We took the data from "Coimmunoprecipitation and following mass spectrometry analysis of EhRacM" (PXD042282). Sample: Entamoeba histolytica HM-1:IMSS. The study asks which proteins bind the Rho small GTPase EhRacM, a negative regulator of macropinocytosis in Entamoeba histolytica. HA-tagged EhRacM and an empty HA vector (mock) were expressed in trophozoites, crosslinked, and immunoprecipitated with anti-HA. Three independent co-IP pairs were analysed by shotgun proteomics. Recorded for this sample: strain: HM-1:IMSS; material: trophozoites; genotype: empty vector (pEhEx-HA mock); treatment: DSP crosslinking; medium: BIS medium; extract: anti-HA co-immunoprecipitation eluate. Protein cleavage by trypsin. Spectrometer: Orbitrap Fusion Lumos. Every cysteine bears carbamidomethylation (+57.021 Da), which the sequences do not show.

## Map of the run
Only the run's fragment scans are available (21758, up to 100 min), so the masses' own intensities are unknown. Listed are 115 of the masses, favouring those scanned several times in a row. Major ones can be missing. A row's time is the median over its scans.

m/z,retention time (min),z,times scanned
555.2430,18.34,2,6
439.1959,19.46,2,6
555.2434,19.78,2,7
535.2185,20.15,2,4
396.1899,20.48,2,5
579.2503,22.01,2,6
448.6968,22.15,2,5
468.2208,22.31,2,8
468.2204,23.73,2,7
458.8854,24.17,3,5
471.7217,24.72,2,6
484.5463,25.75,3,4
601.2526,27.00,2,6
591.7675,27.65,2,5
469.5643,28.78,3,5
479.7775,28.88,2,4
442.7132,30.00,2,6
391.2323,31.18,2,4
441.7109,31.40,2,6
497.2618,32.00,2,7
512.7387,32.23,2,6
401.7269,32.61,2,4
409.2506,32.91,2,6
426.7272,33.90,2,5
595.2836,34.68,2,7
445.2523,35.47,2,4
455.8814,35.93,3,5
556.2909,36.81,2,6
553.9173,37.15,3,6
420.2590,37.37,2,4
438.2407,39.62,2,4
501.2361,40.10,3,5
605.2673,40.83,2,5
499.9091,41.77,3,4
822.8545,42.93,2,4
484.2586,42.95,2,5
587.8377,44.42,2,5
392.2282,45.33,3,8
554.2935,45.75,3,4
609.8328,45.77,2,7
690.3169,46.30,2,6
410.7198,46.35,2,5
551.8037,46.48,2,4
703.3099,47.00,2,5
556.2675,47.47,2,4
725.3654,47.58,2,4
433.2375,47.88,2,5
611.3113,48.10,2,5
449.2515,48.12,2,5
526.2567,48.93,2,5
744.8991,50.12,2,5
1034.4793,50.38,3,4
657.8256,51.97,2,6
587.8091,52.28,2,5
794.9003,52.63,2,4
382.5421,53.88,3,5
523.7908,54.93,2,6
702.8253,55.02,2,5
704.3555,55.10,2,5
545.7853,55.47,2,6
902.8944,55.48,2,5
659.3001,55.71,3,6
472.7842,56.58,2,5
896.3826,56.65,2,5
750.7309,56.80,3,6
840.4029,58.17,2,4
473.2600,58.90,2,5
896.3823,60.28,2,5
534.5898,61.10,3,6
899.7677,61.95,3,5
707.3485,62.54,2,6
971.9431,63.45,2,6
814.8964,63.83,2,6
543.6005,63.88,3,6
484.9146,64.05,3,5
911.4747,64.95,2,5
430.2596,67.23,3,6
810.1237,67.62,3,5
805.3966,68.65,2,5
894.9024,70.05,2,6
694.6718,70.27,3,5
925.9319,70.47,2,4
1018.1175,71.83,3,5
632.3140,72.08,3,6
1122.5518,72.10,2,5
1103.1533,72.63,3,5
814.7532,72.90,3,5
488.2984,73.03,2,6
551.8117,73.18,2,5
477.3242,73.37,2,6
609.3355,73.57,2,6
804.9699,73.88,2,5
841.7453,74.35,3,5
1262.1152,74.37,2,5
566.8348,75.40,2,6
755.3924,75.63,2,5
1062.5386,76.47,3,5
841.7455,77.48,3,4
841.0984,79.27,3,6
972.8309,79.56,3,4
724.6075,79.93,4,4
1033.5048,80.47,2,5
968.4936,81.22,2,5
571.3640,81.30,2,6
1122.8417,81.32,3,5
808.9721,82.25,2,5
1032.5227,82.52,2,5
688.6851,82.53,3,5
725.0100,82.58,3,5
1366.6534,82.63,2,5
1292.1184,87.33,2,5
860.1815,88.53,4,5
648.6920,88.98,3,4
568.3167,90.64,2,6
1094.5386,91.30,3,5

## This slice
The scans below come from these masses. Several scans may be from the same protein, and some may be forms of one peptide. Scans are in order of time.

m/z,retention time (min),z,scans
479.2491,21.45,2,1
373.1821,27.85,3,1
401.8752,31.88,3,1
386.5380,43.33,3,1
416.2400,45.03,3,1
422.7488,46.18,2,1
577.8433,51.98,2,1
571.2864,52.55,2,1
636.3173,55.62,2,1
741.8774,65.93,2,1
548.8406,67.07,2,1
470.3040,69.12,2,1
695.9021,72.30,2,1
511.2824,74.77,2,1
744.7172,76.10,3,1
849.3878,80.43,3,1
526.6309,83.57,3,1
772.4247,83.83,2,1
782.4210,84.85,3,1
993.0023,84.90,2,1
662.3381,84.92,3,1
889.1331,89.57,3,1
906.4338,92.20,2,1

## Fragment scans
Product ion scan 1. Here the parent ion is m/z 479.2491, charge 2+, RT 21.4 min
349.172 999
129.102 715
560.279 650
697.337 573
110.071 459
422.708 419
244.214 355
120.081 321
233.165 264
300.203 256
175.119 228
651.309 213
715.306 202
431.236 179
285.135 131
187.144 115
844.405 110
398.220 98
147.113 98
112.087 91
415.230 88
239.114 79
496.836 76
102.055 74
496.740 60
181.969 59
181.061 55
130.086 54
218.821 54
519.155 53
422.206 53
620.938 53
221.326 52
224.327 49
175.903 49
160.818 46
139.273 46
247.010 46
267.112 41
Identified fragments: 175.119: y1 +R, 431.236: y3 +QQ, 560.279: y4 +E, 697.337: y5 +H, 349.172: y5 2+, 844.405: y6 +F, 422.708: y6 2+, 398.220: b3 +LFH, 233.165: a2, 285.135: int(FH), 102.055: imm E, 110.071: imm H, 112.087: imm R-NH3, 120.081: imm F
Suggested sequence: LFHEQQR
Estimated confidence: 0.99
Source protein: Ribosome biogenesis protein NSA2 homolog (EHI_099760, C4M6H0)

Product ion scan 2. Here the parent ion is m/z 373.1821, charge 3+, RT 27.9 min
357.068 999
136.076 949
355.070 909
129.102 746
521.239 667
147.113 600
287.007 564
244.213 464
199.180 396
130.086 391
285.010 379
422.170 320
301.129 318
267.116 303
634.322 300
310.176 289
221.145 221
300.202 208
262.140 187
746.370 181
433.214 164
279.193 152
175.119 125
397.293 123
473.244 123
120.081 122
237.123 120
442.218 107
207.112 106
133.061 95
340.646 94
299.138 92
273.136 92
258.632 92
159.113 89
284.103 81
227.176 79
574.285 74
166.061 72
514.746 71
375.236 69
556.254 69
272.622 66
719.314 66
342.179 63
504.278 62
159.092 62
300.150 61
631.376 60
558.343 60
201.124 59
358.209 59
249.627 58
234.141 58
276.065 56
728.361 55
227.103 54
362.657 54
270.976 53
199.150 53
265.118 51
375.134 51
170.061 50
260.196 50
Identified fragments: 147.113: y1 +K, 310.176: y2 +Y, 473.244: y3 +Y, 237.123: y3 2+, 574.285: y4 +T, 746.370: y6 +TA, 442.218: y7 2+ +H, 129.102: y1-H2O, 130.086: y1-NH3, 728.361: y6-H2O, 433.214: y7-H2O 2+, 514.746: y8-H2O 2+, 207.112: a2, 136.076: imm Y
Suggested sequence: AYHTATYYK
Estimated confidence: 0.99
Source protein: Protein kinase, putative (EHI_140320, C4M480)

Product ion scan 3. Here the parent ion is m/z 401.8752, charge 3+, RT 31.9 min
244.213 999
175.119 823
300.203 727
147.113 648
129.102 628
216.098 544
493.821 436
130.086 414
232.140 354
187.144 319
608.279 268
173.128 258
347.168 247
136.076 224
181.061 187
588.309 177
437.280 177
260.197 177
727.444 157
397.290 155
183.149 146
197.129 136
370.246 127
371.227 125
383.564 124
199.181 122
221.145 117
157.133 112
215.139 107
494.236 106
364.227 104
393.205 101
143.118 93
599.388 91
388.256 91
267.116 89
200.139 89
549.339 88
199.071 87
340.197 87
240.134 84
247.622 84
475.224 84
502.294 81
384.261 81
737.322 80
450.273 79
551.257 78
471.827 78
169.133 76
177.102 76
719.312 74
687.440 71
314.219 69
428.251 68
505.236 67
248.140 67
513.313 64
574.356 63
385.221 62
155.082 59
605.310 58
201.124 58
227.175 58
Identified fragments: 175.119: y1 +R, 232.140: y2 +G, 347.168: y3 +D, 494.236: y4 +F, 247.622: y4 2+, 551.257: y5 +G, 608.279: y6 +G, 737.322: y7 +E, 719.312: y7-H2O, 240.134: b2-NH3, 450.273: b4-NH3
Suggested sequence: QKPIEGGFDGR
Estimated confidence: 0.99
Source protein: Protein farnesyltransferase subunit beta (EHI_006190, A0A8U0WPW2)

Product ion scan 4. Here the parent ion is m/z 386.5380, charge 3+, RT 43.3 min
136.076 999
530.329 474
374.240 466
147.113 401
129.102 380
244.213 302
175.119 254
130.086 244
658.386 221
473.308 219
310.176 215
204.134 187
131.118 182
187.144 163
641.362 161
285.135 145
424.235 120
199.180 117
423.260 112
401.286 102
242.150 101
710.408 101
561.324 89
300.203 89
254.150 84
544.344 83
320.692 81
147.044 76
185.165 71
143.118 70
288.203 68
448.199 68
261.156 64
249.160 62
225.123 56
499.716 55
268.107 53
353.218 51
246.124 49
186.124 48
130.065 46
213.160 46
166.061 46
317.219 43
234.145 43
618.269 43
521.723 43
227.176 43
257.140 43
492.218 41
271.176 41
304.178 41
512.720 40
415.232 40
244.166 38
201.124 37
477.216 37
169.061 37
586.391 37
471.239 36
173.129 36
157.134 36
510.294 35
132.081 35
Identified fragments: 147.113: y1 +K, 310.176: y2 +Y, 423.260: y3 +L, 710.408: y6 +STV, 424.235: y7 2+ +H, 448.199: b3 +YFH, 129.102: y1-H2O, 130.086: y1-NH3, 415.232: y7-H2O 2+, 618.269: b5-H2O, 136.076: imm Y
Suggested sequence: YFHSTVLYK
Estimated confidence: 0.99
Source protein: Protein kinase, putative (EHI_140320, C4M480)

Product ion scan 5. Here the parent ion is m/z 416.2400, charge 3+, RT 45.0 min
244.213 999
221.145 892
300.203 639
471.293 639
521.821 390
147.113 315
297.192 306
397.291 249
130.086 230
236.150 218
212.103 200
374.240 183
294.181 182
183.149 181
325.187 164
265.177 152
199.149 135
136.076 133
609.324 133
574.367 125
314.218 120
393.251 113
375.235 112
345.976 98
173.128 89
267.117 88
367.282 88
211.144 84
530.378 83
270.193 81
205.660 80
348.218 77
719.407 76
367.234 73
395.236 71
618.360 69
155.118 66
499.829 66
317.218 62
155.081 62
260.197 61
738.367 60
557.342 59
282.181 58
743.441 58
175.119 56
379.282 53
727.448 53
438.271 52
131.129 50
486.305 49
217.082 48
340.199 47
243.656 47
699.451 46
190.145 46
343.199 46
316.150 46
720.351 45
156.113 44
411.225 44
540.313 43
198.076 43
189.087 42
Identified fragments: 147.113: y1 +K, 294.181: y2 +F, 393.251: y3 +V, 609.324: y5 +SE, 738.367: y6 +E, 130.086: y1-NH3, 720.351: y6-H2O, 211.144: b2-NH3
Suggested sequence: VKPIAESEVFK
Estimated confidence: 0.90
Source protein: Ribosome biogenesis protein NSA2 homolog (EHI_099760, C4M6H0)

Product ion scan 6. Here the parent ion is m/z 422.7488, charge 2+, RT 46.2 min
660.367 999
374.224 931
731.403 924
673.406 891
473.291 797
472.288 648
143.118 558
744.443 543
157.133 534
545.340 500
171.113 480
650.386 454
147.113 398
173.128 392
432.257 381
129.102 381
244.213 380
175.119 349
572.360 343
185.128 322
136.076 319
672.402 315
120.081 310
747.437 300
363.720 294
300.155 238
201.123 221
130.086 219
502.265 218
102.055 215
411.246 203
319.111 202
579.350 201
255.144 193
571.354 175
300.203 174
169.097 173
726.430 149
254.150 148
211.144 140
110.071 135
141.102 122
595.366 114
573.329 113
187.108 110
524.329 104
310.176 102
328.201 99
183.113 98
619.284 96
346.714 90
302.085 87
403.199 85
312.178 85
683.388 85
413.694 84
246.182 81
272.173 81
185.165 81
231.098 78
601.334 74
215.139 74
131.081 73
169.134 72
Identified fragments: 175.119: y1 +R, 432.257: y4 +GLS, 545.340: y5 +L, 660.367: y6 +D, 731.403: y7 +A, 185.128: b2 +IA, 300.155: b3 +D, 157.133: a2
Suggested sequence: IADLGLSR
Estimated confidence: 0.99
Source protein: Protein kinase, putative (EHI_140320, C4M480)

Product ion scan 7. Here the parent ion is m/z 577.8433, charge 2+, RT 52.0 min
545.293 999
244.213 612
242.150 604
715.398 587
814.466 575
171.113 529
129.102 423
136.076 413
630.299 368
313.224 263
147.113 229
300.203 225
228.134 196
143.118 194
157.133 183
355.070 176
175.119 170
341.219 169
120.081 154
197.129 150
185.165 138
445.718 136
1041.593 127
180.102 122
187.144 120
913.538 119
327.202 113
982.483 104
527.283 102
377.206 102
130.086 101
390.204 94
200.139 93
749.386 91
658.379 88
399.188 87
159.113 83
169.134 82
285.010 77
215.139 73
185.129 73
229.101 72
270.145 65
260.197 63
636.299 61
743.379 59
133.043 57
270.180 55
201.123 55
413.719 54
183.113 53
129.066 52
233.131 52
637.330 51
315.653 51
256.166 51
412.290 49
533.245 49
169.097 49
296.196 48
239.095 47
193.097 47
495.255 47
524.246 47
Identified fragments: 147.113: y1 +K, 377.206: y3 +TE, 545.293: y5 +PA, 658.379: y6 +I, 715.398: y7 +G, 814.466: y8 +V, 913.538: y9 +V, 1041.593: y11 +GA, 171.113: b2 +IG, 242.150: b3 +A, 341.219: b4 +V, 129.102: y1-H2O, 130.086: y1-NH3, 527.283: y5-H2O, 143.118: a2, 313.224: a4, 129.066: int(GA), 169.097: int(PA), 228.134: int(GAV), 256.166: int(VVG), 270.145: int(PAT), 270.180: int(AVV), 327.202: int(GAVV), 399.188: int(PATE)
Suggested sequence: IGAVVGIPATEK
Estimated confidence: 0.99
Source protein: Calpain family cysteine protease, putative (EHI_045290, C4LTE2)

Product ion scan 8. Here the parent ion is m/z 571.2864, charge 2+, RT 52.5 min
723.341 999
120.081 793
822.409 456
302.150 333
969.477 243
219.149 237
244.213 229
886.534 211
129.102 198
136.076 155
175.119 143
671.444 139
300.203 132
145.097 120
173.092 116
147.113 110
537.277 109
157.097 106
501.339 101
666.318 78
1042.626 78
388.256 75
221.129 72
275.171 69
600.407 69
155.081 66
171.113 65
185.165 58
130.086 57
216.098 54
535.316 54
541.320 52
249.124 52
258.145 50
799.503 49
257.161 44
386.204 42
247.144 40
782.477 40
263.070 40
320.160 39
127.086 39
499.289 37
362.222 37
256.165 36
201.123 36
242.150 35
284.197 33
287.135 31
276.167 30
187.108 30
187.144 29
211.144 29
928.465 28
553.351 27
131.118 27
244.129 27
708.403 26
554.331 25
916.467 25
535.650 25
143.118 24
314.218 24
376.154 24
Identified fragments: 175.119: y1 +R, 276.167: y2 +T, 537.277: y4 +NF, 666.318: y5 +E, 723.341: y6 +G, 822.409: y7 +V, 969.477: y8 +F, 173.092: b2 +AT, 320.160: b3 +F, 155.081: b2-H2O, 302.150: b3-H2O, 145.097: a2, 219.149: int(FV-CO), 221.129: int(TF-CO), 247.144: int(FV), 249.124: int(TF), 120.081: imm F
Suggested sequence: ATFVGENFTR
Estimated confidence: 0.99
Source protein: Ribosome biogenesis protein NSA2 homolog (EHI_099760, C4M6H0)
Likely also present: VGVSQAVLLQK (2+, m/z 571.35): 147.113: y1, 157.097: b2, 256.165: b3, 275.171: y2, 388.256: y3, 501.339: y4, 600.407: y5, 671.444: y6, 799.503: y7, 886.534: y8, 1042.626: y10

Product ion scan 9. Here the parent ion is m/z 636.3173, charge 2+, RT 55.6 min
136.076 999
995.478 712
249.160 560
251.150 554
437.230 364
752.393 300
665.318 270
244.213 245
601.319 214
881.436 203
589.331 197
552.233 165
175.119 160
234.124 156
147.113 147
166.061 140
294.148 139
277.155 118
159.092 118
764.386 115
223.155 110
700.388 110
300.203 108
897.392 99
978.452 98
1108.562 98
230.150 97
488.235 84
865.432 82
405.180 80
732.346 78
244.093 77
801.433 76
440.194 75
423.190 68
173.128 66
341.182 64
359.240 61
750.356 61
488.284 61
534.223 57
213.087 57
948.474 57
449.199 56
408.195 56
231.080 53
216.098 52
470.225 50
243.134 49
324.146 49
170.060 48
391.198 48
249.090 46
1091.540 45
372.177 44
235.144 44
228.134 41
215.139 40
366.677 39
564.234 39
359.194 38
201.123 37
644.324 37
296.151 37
Identified fragments: 175.119: y1 +R, 359.240: y3 +AL, 488.284: y4 +E, 589.331: y5 +T, 752.393: y6 +Y, 881.436: y7 +E, 995.478: y8 +N, 1108.562: y9 +L, 277.155: b2 +YL, 391.198: b3 +N, 978.452: y8-NH3, 1091.540: y9-NH3, 249.160: a2, 216.098: int(NE-CO), 228.134: int(LN), 244.093: int(NE), 136.076: imm Y
Suggested sequence: YLNEYTEALR
Estimated confidence: 0.99
Source protein: Protein farnesyltransferase subunit beta (EHI_006190, A0A8U0WPW2)

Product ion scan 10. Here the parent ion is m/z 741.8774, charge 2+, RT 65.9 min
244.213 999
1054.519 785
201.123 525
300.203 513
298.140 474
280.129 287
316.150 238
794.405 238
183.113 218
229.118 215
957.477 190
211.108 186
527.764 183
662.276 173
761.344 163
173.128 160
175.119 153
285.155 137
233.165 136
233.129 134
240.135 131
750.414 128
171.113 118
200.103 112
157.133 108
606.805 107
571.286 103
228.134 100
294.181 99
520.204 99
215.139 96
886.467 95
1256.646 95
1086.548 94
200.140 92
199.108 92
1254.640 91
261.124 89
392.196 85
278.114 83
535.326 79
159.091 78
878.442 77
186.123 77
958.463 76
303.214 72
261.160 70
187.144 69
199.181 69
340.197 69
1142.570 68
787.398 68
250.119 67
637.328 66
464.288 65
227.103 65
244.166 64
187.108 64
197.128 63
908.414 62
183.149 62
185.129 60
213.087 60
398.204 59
Identified fragments: 294.181: y2 +FK, 464.288: y4 +AV, 535.326: y5 +A, 794.405: y8 +GSD, 957.477: y9 +Y, 1054.519: y10 +P, 527.764: y10 2+, 1254.640: y12 +SL, 229.118: b2 +EV, 316.150: b3 +S, 211.108: b2-H2O, 298.140: b3-H2O, 201.123: a2, 520.204: int(PYGSD)
Suggested sequence: EVSLPYGSDAAVFK
Estimated confidence: 0.99
Source protein: Acetylornithine deacetylase, putative (EHI_114340, C4M8M9)

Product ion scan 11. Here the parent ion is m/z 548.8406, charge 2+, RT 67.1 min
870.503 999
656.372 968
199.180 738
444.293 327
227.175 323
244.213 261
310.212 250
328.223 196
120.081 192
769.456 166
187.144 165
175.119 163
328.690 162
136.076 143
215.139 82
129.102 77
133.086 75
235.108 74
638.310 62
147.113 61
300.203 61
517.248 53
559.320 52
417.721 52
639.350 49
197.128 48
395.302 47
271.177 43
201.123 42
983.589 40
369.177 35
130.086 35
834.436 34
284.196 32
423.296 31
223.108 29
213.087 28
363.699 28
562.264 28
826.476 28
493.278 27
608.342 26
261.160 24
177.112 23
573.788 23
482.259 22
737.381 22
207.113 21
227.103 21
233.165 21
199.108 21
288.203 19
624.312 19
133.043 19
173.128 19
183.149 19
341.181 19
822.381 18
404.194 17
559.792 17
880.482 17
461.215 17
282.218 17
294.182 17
Identified fragments: 175.119: y1 +R, 288.203: y2 +I, 444.293: y4 +GV, 559.320: y5 +D, 656.372: y6 +P, 328.690: y6 2+, 769.456: y7 +L, 870.503: y8 +T, 983.589: y9 +I, 227.175: b2 +LI, 328.223: b3 +T, 271.177: y2-NH3, 639.350: y6-NH3, 310.212: b3-H2O, 423.296: b4-H2O, 199.180: a2, 187.144: int(IT-CO), 197.128: int(IT-H2O), 213.087: int(PD), 215.139: int(IT), 369.177: int(PDGV), 482.259: int(PDGVI)
Suggested sequence: LITLPDGVIR
Estimated confidence: 0.99
Source protein: Protein farnesyltransferase subunit beta (EHI_006190, A0A8U0WPW2)

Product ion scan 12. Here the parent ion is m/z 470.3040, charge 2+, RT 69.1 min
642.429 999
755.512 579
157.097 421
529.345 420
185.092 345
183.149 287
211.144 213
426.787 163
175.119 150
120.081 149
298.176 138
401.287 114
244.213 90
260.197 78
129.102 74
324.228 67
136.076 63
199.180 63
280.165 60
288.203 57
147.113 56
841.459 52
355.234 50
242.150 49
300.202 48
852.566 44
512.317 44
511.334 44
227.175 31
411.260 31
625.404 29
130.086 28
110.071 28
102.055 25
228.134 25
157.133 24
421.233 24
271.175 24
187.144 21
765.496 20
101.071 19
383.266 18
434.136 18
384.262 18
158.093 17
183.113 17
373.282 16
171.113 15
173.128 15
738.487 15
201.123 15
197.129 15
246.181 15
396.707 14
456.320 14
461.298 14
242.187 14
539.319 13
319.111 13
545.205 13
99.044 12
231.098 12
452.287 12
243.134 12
Identified fragments: 175.119: y1 +R, 288.203: y2 +L, 401.287: y3 +L, 529.345: y4 +Q, 642.429: y5 +L, 755.512: y6 +I, 852.566: y7 +P, 426.787: y7 2+, 185.092: b2 +SP, 298.176: b3 +I, 411.260: b4 +L, 539.319: b5 +Q, 158.093: y1-NH3, 271.175: y2-NH3, 384.262: y3-NH3, 511.334: y4-H2O, 512.317: y4-NH3, 625.404: y5-NH3, 738.487: y6-NH3, 280.165: b3-H2O, 157.097: a2, 383.266: a4, 461.298: precursor-H2O 2+, 183.149: int(PI-CO), 199.180: int(IL-CO), 211.144: int(PI), 227.175: int(IL), 242.150: int(LQ), 324.228: int(PIL), 355.234: int(ILQ), 452.287: int(PILQ), 101.071: imm Q
Suggested sequence: SPILQLLR
Estimated confidence: 0.99
Source protein: E3 ubiquitin-protein ligase (EHI_030770, C4M1E6)

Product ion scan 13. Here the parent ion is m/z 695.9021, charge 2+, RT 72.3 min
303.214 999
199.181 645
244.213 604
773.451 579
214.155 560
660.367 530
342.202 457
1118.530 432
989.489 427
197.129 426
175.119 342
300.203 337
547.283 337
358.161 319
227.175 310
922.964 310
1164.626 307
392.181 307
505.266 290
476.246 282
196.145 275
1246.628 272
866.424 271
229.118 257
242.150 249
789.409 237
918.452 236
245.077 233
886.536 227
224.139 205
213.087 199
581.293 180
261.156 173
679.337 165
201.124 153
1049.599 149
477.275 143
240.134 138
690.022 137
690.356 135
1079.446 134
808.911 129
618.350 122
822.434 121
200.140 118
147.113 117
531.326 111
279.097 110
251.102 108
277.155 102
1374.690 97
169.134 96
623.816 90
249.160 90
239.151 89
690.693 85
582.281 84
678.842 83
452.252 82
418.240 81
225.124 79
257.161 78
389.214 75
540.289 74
Identified fragments: 147.113: y1 +K, 261.156: y2 +N, 389.214: y3 +Q, 476.246: y4 +S, 547.283: y5 +A, 660.367: y6 +L, 773.451: y7 +I, 886.536: y8 +I, 1049.599: y9 +Y, 1164.626: y10 +D, 227.175: b2 +LL, 342.202: b3 +D, 505.266: b4 +Y, 618.350: b5 +I, 199.181: a2, 477.275: a4, 392.181: int(LDY)
Suggested sequence: LLDYIILASQNK
Estimated confidence: 0.99
Source protein: Protein farnesyltransferase subunit beta (EHI_006190, A0A8U0WPW2)

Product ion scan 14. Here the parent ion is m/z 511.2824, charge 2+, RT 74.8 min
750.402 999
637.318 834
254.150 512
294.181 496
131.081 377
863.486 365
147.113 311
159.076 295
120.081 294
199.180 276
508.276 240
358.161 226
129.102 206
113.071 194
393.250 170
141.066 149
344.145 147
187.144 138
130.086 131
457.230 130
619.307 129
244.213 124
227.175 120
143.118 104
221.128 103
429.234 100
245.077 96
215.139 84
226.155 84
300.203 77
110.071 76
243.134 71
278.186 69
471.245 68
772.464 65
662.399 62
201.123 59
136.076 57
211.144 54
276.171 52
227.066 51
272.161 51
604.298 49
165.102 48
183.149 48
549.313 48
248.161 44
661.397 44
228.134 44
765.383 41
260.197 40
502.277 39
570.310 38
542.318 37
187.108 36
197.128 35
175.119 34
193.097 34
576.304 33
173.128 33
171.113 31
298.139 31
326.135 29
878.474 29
Identified fragments: 147.113: y1 +K, 294.181: y2 +F, 393.250: y3 +V, 508.276: y4 +D, 637.318: y5 +E, 750.402: y6 +L, 863.486: y7 +L, 159.076: b2 +GT, 272.161: b3 +L, 129.102: y1-H2O, 130.086: y1-NH3, 276.171: y2-H2O, 619.307: y5-H2O, 141.066: b2-H2O, 254.150: b3-H2O, 131.081: a2, 502.277: precursor-H2O 2+, 187.144: int(TL-CO), 197.128: int(TL-H2O), 199.180: int(LL-CO), 215.139: int(TL), 227.066: int(ED-H2O), 227.175: int(LL), 243.134: int(LE), 245.077: int(ED), 326.135: int(EDV-H2O), 344.145: int(EDV), 358.161: int(LED), 457.230: int(LEDV), 471.245: int(LLED), 120.081: imm F
Suggested sequence: GTLLEDVFK
Estimated confidence: 0.99
Source protein: E3 ubiquitin-protein ligase (EHI_030770, C4M1E6)

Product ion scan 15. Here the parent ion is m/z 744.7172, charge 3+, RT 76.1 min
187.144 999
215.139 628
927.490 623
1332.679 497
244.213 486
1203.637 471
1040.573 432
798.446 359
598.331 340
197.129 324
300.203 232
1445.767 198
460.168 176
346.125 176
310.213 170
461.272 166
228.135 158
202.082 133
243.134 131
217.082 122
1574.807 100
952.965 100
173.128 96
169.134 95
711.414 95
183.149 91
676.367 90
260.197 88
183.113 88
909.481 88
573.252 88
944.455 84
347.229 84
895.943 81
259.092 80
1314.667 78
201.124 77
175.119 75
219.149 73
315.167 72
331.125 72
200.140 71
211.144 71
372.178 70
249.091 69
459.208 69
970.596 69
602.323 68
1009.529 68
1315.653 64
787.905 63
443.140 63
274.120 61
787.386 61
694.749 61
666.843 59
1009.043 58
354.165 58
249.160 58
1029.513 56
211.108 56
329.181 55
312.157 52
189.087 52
Identified fragments: 260.197: y2 +LK, 347.229: y3 +S, 461.272: y4 +N, 598.331: y5 +H, 711.414: y6 +I, 798.446: y7 +S, 927.490: y8 +E, 1040.573: y9 +I, 1203.637: y10 +Y, 602.323: y10 2+, 1332.679: y11 +E, 666.843: y11 2+, 1445.767: y12 +I, 1574.807: y13 +E, 787.905: y13 2+, 895.943: y15 2+ +SE, 952.965: y16 2+ +N, 215.139: b2 +LT, 787.386: b7, 1029.513: b9 +IE, 909.481: y8-H2O, 1314.667: y11-H2O, 1315.653: y11-NH3, 944.455: y16-NH3 2+, 197.129: b2-H2O, 310.213: b3-H2O, 187.144: a2, 173.128: int(SI-CO), 183.113: int(SI-H2O), 189.087: int(SE-CO), 200.140: int(LN-CO), 201.124: int(SI), 202.082: int(NS), 217.082: int(SE), 228.135: int(LN), 243.134: int(EI), 259.092: int(EE), 315.167: int(LNS), 329.181: int(TLN), 331.125: int(NSE), 346.125: int(SEE), 354.165: int(EEI-H2O), 372.178: int(EEI), 459.208: int(SEEI), 460.168: int(NSEE)
Suggested sequence: LTLNSEEIEYIESIHNSLK
Estimated confidence: 0.99
Source protein: PH-protein kinase domain containing protein (EHI_197790, C4M8K1)

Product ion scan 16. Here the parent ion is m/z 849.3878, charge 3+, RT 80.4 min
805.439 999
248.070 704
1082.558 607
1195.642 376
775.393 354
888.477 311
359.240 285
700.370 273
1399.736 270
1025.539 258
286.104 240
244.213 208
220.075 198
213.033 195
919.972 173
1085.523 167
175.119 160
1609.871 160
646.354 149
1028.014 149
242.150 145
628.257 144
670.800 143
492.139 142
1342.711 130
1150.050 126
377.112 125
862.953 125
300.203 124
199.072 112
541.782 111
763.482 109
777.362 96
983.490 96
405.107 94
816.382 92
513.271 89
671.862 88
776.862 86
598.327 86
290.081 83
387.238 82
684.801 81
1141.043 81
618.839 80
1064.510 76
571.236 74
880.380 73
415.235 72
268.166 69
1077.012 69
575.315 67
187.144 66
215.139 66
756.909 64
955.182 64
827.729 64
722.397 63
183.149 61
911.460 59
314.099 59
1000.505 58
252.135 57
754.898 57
Identified fragments: 175.119: y1 +R, 359.240: y3 +AI, 575.315: y5 +TD, 646.354: y6 +A, 775.393: y7 +E, 888.477: y8 +I, 1025.539: y9 +H, 513.271: y9 2+, 1082.558: y10 +G, 541.782: y10 2+, 1195.642: y11 +L, 598.327: y11 2+, 1342.711: y12 +F, 671.862: y12 2+, 1399.736: y13 +G, 700.370: y13 2+, 756.909: y14 2+ +L, 1609.871: y15 +P, 805.439: y15 2+, 862.953: y16 2+ +D, 919.972: y17 2+ +N, 1028.014: y19 2+ +SE, 1085.523: y20 2+ +D, 1150.050: y21 2+ +E, 248.070: b2 +SC, 377.112: b3 +E, 492.139: b4 +D, 911.460: y17-NH3 2+, 1077.012: y20-NH3 2+, 1141.043: y21-H2O 2+, 220.075: a2, 268.166: int(PLG), 290.081: int(CE), 405.107: int(CED), 415.235: int(PLGF)
Suggested sequence: SCEDSENDPLGFLGHIEATDAIR
Estimated confidence: 0.99
Source protein: E3 ubiquitin-protein ligase (EHI_030770, C4M1E6)

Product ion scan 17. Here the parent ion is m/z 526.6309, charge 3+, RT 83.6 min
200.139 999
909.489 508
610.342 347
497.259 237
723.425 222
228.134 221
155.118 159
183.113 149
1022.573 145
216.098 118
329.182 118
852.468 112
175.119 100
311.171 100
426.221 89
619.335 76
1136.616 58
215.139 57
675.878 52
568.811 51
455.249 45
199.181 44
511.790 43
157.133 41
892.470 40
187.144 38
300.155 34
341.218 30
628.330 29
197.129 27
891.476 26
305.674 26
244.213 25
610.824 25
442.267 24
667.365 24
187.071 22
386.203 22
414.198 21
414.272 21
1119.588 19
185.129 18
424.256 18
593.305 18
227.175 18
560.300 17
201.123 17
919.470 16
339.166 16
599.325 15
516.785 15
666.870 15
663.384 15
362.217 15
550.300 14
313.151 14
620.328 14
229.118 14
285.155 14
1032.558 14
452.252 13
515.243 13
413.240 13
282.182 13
Identified fragments: 175.119: y1 +R, 426.221: y3 +NH, 497.259: y4 +A, 610.342: y5 +L, 305.674: y5 2+, 723.425: y6 +I, 362.217: y6 2+, 852.468: y7 +E, 909.489: y8 +G, 455.249: y8 2+, 1022.573: y9 +L, 511.790: y9 2+, 1136.616: y10 +N, 568.811: y10 2+, 619.335: y11 2+ +T, 675.878: y12 2+ +L, 228.134: b2 +NI, 341.218: b3 +L, 442.267: b4 +T, 891.476: y8-H2O, 892.470: y8-NH3, 1119.588: y10-NH3, 560.300: y10-NH3 2+, 610.824: y11-NH3 2+, 666.870: y12-H2O 2+, 667.365: y12-NH3 2+, 424.256: b4-H2O, 200.139: a2, 414.272: a4, 157.133: int(LA-CO), 185.129: int(LA), 187.071: int(GE), 187.144: int(LT-CO), 197.129: int(LT-H2O), 199.181: int(IL-CO), 215.139: int(LT), 216.098: int(TN), 227.175: int(IL), 285.155: int(NLG), 300.155: int(LGE), 311.171: int(LTN-H2O), 329.182: int(LTN), 386.203: int(TNLG), 413.240: int(LGEI), 414.198: int(NLGE)
Suggested sequence: NILTNLGEILANHR
Estimated confidence: 0.99
Source protein: E3 ubiquitin-protein ligase (EHI_030770, C4M1E6)

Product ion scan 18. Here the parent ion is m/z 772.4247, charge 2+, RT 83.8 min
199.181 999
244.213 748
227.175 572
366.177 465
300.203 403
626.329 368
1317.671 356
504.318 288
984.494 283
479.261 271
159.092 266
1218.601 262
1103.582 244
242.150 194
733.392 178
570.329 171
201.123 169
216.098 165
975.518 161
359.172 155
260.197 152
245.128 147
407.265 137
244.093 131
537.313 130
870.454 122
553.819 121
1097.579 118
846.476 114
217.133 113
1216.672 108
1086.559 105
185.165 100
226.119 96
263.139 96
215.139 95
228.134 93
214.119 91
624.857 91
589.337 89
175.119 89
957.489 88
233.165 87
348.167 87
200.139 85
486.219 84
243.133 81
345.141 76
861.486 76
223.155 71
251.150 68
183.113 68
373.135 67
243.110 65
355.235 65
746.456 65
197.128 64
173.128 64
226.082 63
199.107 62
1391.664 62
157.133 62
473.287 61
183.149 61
Identified fragments: 260.197: y2 +LK, 407.265: y3 +F, 570.329: y4 +Y, 733.392: y5 +Y, 846.476: y6 +L, 975.518: y7 +E, 1218.601: y9 +NE, 1317.671: y10 +V, 227.175: b2 +II, 479.261: y7-H2O 2+, 1086.559: y8-H2O, 957.489: b8-NH3, 199.181: a2, 373.135: int(NEE), 486.219: int(NEEL)
Suggested sequence: IIVNEELYYFLK
Estimated confidence: 0.99
Source protein: Protein kinase, putative (EHI_140320, C4M480)

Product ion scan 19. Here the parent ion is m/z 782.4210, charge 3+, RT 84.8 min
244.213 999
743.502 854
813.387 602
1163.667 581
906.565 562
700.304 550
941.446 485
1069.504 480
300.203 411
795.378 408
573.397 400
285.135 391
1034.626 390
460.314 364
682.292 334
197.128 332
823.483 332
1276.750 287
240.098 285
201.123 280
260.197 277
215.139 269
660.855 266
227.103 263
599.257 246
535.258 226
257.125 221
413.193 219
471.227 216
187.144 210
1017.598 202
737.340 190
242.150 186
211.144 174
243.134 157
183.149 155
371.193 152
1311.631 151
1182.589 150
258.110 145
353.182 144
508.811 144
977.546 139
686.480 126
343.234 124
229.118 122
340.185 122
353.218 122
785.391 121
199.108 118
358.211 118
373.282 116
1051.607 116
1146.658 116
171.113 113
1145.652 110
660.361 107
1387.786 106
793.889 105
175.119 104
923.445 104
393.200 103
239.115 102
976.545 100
Identified fragments: 260.197: y2 +IK, 373.282: y3 +I, 187.144: y3 2+, 460.314: y4 +S, 573.397: y5 +L, 686.480: y6 +I, 743.502: y7 +G, 906.565: y8 +Y, 1034.626: y9 +Q, 1163.667: y10 +E, 1276.750: y11 +L, 823.483: y14 2+ +IQQ, 285.135: b2 +FH, 413.193: b3 +Q, 599.257: b5 +GE, 700.304: b6 +T, 813.387: b7 +I, 941.446: b8 +Q, 471.227: b8 2+, 1069.504: b9 +Q, 535.258: b9 2+, 1182.589: b10 +L, 1311.631: b11 +E, 1017.598: y9-NH3, 508.811: y9-H2O 2+, 1145.652: y10-H2O, 1387.786: y12-NH3, 682.292: b6-H2O, 795.378: b7-H2O, 923.445: b8-H2O, 785.391: a7, 171.113: int(GI), 197.128: int(TI-H2O), 201.123: int(LS), 215.139: int(TI), 240.098: int(EQ-H2O), 242.150: int(IQ), 243.134: int(LE), 257.125: int(QQ), 258.110: int(EQ), 353.182: int(QLE-H2O), 371.193: int(QLE), 1146.658: y10-H2O isotope
Suggested sequence: FHQGETIQQLEQYGILSIIK
Estimated confidence: 0.99
Source protein: E3 ubiquitin-protein ligase (EHI_030770, C4M1E6)

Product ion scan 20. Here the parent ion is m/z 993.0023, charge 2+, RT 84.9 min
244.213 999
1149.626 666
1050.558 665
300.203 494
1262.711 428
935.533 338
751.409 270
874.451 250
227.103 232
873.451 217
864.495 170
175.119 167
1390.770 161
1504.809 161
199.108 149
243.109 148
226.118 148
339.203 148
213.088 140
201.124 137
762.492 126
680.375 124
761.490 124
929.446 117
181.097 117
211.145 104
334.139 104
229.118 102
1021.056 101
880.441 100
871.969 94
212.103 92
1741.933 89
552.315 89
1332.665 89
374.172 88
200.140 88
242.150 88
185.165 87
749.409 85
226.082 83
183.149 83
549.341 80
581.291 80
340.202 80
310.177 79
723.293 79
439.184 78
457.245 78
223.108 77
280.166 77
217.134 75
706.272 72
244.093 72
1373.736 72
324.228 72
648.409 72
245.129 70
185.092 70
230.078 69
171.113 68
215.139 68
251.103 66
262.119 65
Identified fragments: 175.119: y1 +R, 552.315: y4 +TYL, 680.375: y5 +Q, 751.409: y6 +A, 864.495: y7 +L, 935.533: y8 +A, 1050.558: y9 +D, 1149.626: y10 +V, 1262.711: y11 +L, 1390.770: y12 +Q, 1504.809: y13 +N, 251.103: b2 +YS, 723.293: b6, 1373.736: y12-NH3, 334.139: b3-H2O, 706.272: b6-NH3, 223.108: a2
Suggested sequence: YSTENQLVDALAQTYLR
Estimated confidence: 0.99
Source protein: E3 ubiquitin-protein ligase (EHI_030770, C4M1E6)

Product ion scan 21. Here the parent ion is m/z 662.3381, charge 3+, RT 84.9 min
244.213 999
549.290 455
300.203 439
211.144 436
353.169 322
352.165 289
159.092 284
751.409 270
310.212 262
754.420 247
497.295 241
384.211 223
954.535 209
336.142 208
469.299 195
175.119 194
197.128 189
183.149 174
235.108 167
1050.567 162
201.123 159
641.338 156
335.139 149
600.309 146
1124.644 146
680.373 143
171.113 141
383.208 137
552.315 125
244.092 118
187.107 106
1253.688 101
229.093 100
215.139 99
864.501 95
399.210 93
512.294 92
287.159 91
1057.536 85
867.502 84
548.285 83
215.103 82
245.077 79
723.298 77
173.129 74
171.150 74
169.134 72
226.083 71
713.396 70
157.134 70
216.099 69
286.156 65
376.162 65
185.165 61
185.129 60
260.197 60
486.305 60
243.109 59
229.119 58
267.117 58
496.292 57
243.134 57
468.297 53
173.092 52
The same neutral mass as scan 20, at another charge and at about the same time. Recurring here: scan 20's b6, y1, y4, y5, y6, y7 and y9.
Identified fragments: 175.119: y1 +R, 552.315: y4 +TYL, 680.373: y5 +Q, 751.409: y6 +A, 864.501: y7 +L, 1050.567: y9 +DA, 723.298: b6
Suggested sequence: YSTENQLVDALAQTYLR
Estimated confidence: 0.90
Source protein: E3 ubiquitin-protein ligase (EHI_030770, C4M1E6)
Likely also present: AVNNFWEGLSILEISHR (3+, m/z 662.35): 171.113: b2, 399.210: y3, 512.294: y4, 641.338: y5, 754.420: y6, 867.502: y7, 954.535: y8, 1124.644: y10, 1253.688: y11

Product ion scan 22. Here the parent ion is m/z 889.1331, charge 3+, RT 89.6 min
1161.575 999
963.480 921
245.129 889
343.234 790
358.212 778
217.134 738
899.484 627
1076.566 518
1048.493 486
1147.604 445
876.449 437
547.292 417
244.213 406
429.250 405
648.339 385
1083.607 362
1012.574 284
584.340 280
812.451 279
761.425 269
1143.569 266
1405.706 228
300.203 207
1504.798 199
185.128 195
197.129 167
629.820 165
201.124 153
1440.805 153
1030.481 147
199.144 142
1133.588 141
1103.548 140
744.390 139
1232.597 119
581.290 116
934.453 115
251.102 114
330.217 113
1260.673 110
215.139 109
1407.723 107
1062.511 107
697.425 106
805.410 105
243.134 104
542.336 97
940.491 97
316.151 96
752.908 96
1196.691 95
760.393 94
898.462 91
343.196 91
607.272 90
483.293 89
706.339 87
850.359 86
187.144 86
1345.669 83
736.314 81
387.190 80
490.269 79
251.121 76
Identified fragments: 343.234: y3 +PVK, 490.269: y4 +M[Oxidation], 547.292: y5 +G, 648.339: y6 +T, 761.425: y7 +L, 876.449: y8 +D, 963.480: y9 +S, 1076.566: y10 +L, 1147.604: y11 +A, 1504.798: y14 +PFL, 752.908: y14 2+, 199.144: b2 +VV, 343.196: b4 +GS, 805.410: b8, 934.453: b9 +E, 1048.493: b11 +GG, 1161.575: b12 +I, 1405.706: b14 +PF, 483.293: y5-CH4SO, 584.340: y6-CH4SO, 697.425: y7-CH4SO, 744.390: y7-NH3, 812.451: y8-CH4SO, 899.484: y9-CH4SO, 1012.574: y10-CH4SO, 1083.607: y11-CH4SO, 1196.691: y12-CH4SO, 1440.805: y14-CH4SO, 1030.481: b11-H2O, 1143.569: b12-H2O, 1133.588: a12, 185.128: int(LA), 187.144: int(LT-CO), 197.129: int(PV), 201.124: int(LS), 215.139: int(LT), 217.134: int(PF-CO), 243.134: int(EI), 245.129: int(PF), 251.102: int(SY), 316.151: int(LSD), 358.212: int(IPF), 387.190: int(ALSD), 429.250: int(PFLA), 542.336: int(PFLAL)
Suggested sequence: VVGSYGEIEGGIPFLALSDLTGM[Oxidation]PVK
Estimated confidence: 0.99
Source protein: Calpain family cysteine protease, putative (EHI_045290, C4LTE2)

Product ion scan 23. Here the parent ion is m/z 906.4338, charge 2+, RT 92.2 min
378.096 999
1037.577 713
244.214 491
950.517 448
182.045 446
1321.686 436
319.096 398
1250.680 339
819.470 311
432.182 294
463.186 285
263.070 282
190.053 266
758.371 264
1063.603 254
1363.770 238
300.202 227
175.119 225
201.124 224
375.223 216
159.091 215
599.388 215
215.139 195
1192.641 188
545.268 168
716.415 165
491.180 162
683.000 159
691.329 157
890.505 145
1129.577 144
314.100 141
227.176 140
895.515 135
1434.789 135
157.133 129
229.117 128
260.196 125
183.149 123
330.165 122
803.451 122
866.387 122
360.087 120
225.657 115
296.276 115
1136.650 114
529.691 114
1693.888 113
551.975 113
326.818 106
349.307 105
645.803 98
Identified fragments: 260.196: y2 +IK, 375.223: y3 +D, 716.415: y6 +EIV, 803.451: y7 +S, 950.517: y8 +F, 1063.603: y9 +I, 1192.641: y10 +E, 1321.686: y11 +E, 263.070: b2 +DM[Oxidation], 378.096: b3 +D, 491.180: b4 +I, 314.100: b3-CH4SO, 360.087: b3-H2O, 463.186: a4, 330.165: int(SEI)
Suggested sequence: DM[Oxidation]DIEEIFSEIVDIK
Estimated confidence: 0.99
Source protein: E3 ubiquitin-protein ligase (EHI_030770, C4M1E6)

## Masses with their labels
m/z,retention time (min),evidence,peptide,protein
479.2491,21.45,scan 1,LFHEQQR,Ribosome biogenesis protein NSA2 homolog (C4M6H0)
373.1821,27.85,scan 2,AYHTATYYK,"Protein kinase, putative (C4M480)"
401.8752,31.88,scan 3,QKPIEGGFDGR,Protein farnesyltransferase subunit beta (A0A8U0WPW2)
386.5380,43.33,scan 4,YFHSTVLYK,"Protein kinase, putative (C4M480)"
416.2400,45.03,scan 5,VKPIAESEVFK,Ribosome biogenesis protein NSA2 homolog (C4M6H0)
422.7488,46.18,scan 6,IADLGLSR,"Protein kinase, putative (C4M480)"
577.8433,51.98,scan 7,IGAVVGIPATEK,"Calpain family cysteine protease, putative (C4LTE2)"
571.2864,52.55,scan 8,ATFVGENFTR,Ribosome biogenesis protein NSA2 homolog (C4M6H0)
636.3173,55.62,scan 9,YLNEYTEALR,Protein farnesyltransferase subunit beta (A0A8U0WPW2)
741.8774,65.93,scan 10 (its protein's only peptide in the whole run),EVSLPYGSDAAVFK,"Acetylornithine deacetylase, putative (C4M8M9) (rests on one peptide)"
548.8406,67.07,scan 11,LITLPDGVIR,Protein farnesyltransferase subunit beta (A0A8U0WPW2)
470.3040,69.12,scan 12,SPILQLLR,E3 ubiquitin-protein ligase (C4M1E6)
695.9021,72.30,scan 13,LLDYIILASQNK,Protein farnesyltransferase subunit beta (A0A8U0WPW2)
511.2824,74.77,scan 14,GTLLEDVFK,E3 ubiquitin-protein ligase (C4M1E6)
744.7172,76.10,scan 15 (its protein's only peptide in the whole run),LTLNSEEIEYIESIHNSLK,PH-protein kinase domain containing protein (C4M8K1) (rests on one peptide)
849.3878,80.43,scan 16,SCEDSENDPLGFLGHIEATDAIR,E3 ubiquitin-protein ligase (C4M1E6)
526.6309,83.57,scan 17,NILTNLGEILANHR,E3 ubiquitin-protein ligase (C4M1E6)
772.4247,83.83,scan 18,IIVNEELYYFLK,"Protein kinase, putative (C4M480)"
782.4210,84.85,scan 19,FHQGETIQQLEQYGILSIIK,E3 ubiquitin-protein ligase (C4M1E6)
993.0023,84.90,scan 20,YSTENQLVDALAQTYLR,E3 ubiquitin-protein ligase (C4M1E6)
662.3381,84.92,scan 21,YSTENQLVDALAQTYLR,E3 ubiquitin-protein ligase (C4M1E6)
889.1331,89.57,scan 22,VVGSYGEIEGGIPFLALSDLTGM[Oxidation]PVK,"Calpain family cysteine protease, putative (C4LTE2)"
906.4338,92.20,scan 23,DM[Oxidation]DIEEIFSEIVDIK,E3 ubiquitin-protein ligase (C4M1E6)

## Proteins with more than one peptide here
- Scans 1, 5 and 8: 3 peptides of Ribosome biogenesis protein NSA2 homolog (EHI_099760, C4M6H0). These scans cover residues 49-55, 124-134 and 153-162 of its 260 residues.
- Scans 2, 4, 6 and 18: 4 peptides of Protein kinase, putative (EHI_140320, C4M480). These scans cover residues 87-95, 137-145, 356-367 and 581-588 of its 731 residues.
- Scans 3, 9, 11 and 13: 4 peptides of Protein farnesyltransferase subunit beta (EHI_006190, A0A8U0WPW2). These scans cover residues 92-111, 252-262 and 301-312 of its 375 residues.
- Scans 7 and 22: 2 peptides of Calpain family cysteine protease, putative (EHI_045290, C4LTE2). These scans cover residues 133-158 and 393-404 of its 473 residues.
- Scans 12, 14, 16, 17, 19, 20, 21 and 23: 7 peptides of E3 ubiquitin-protein ligase (EHI_030770, C4M1E6). These scans cover residues 162-181, 638-652, 761-774, 787-795, 856-878, 1106-1113 and 1168-1184 of its 1385 residues.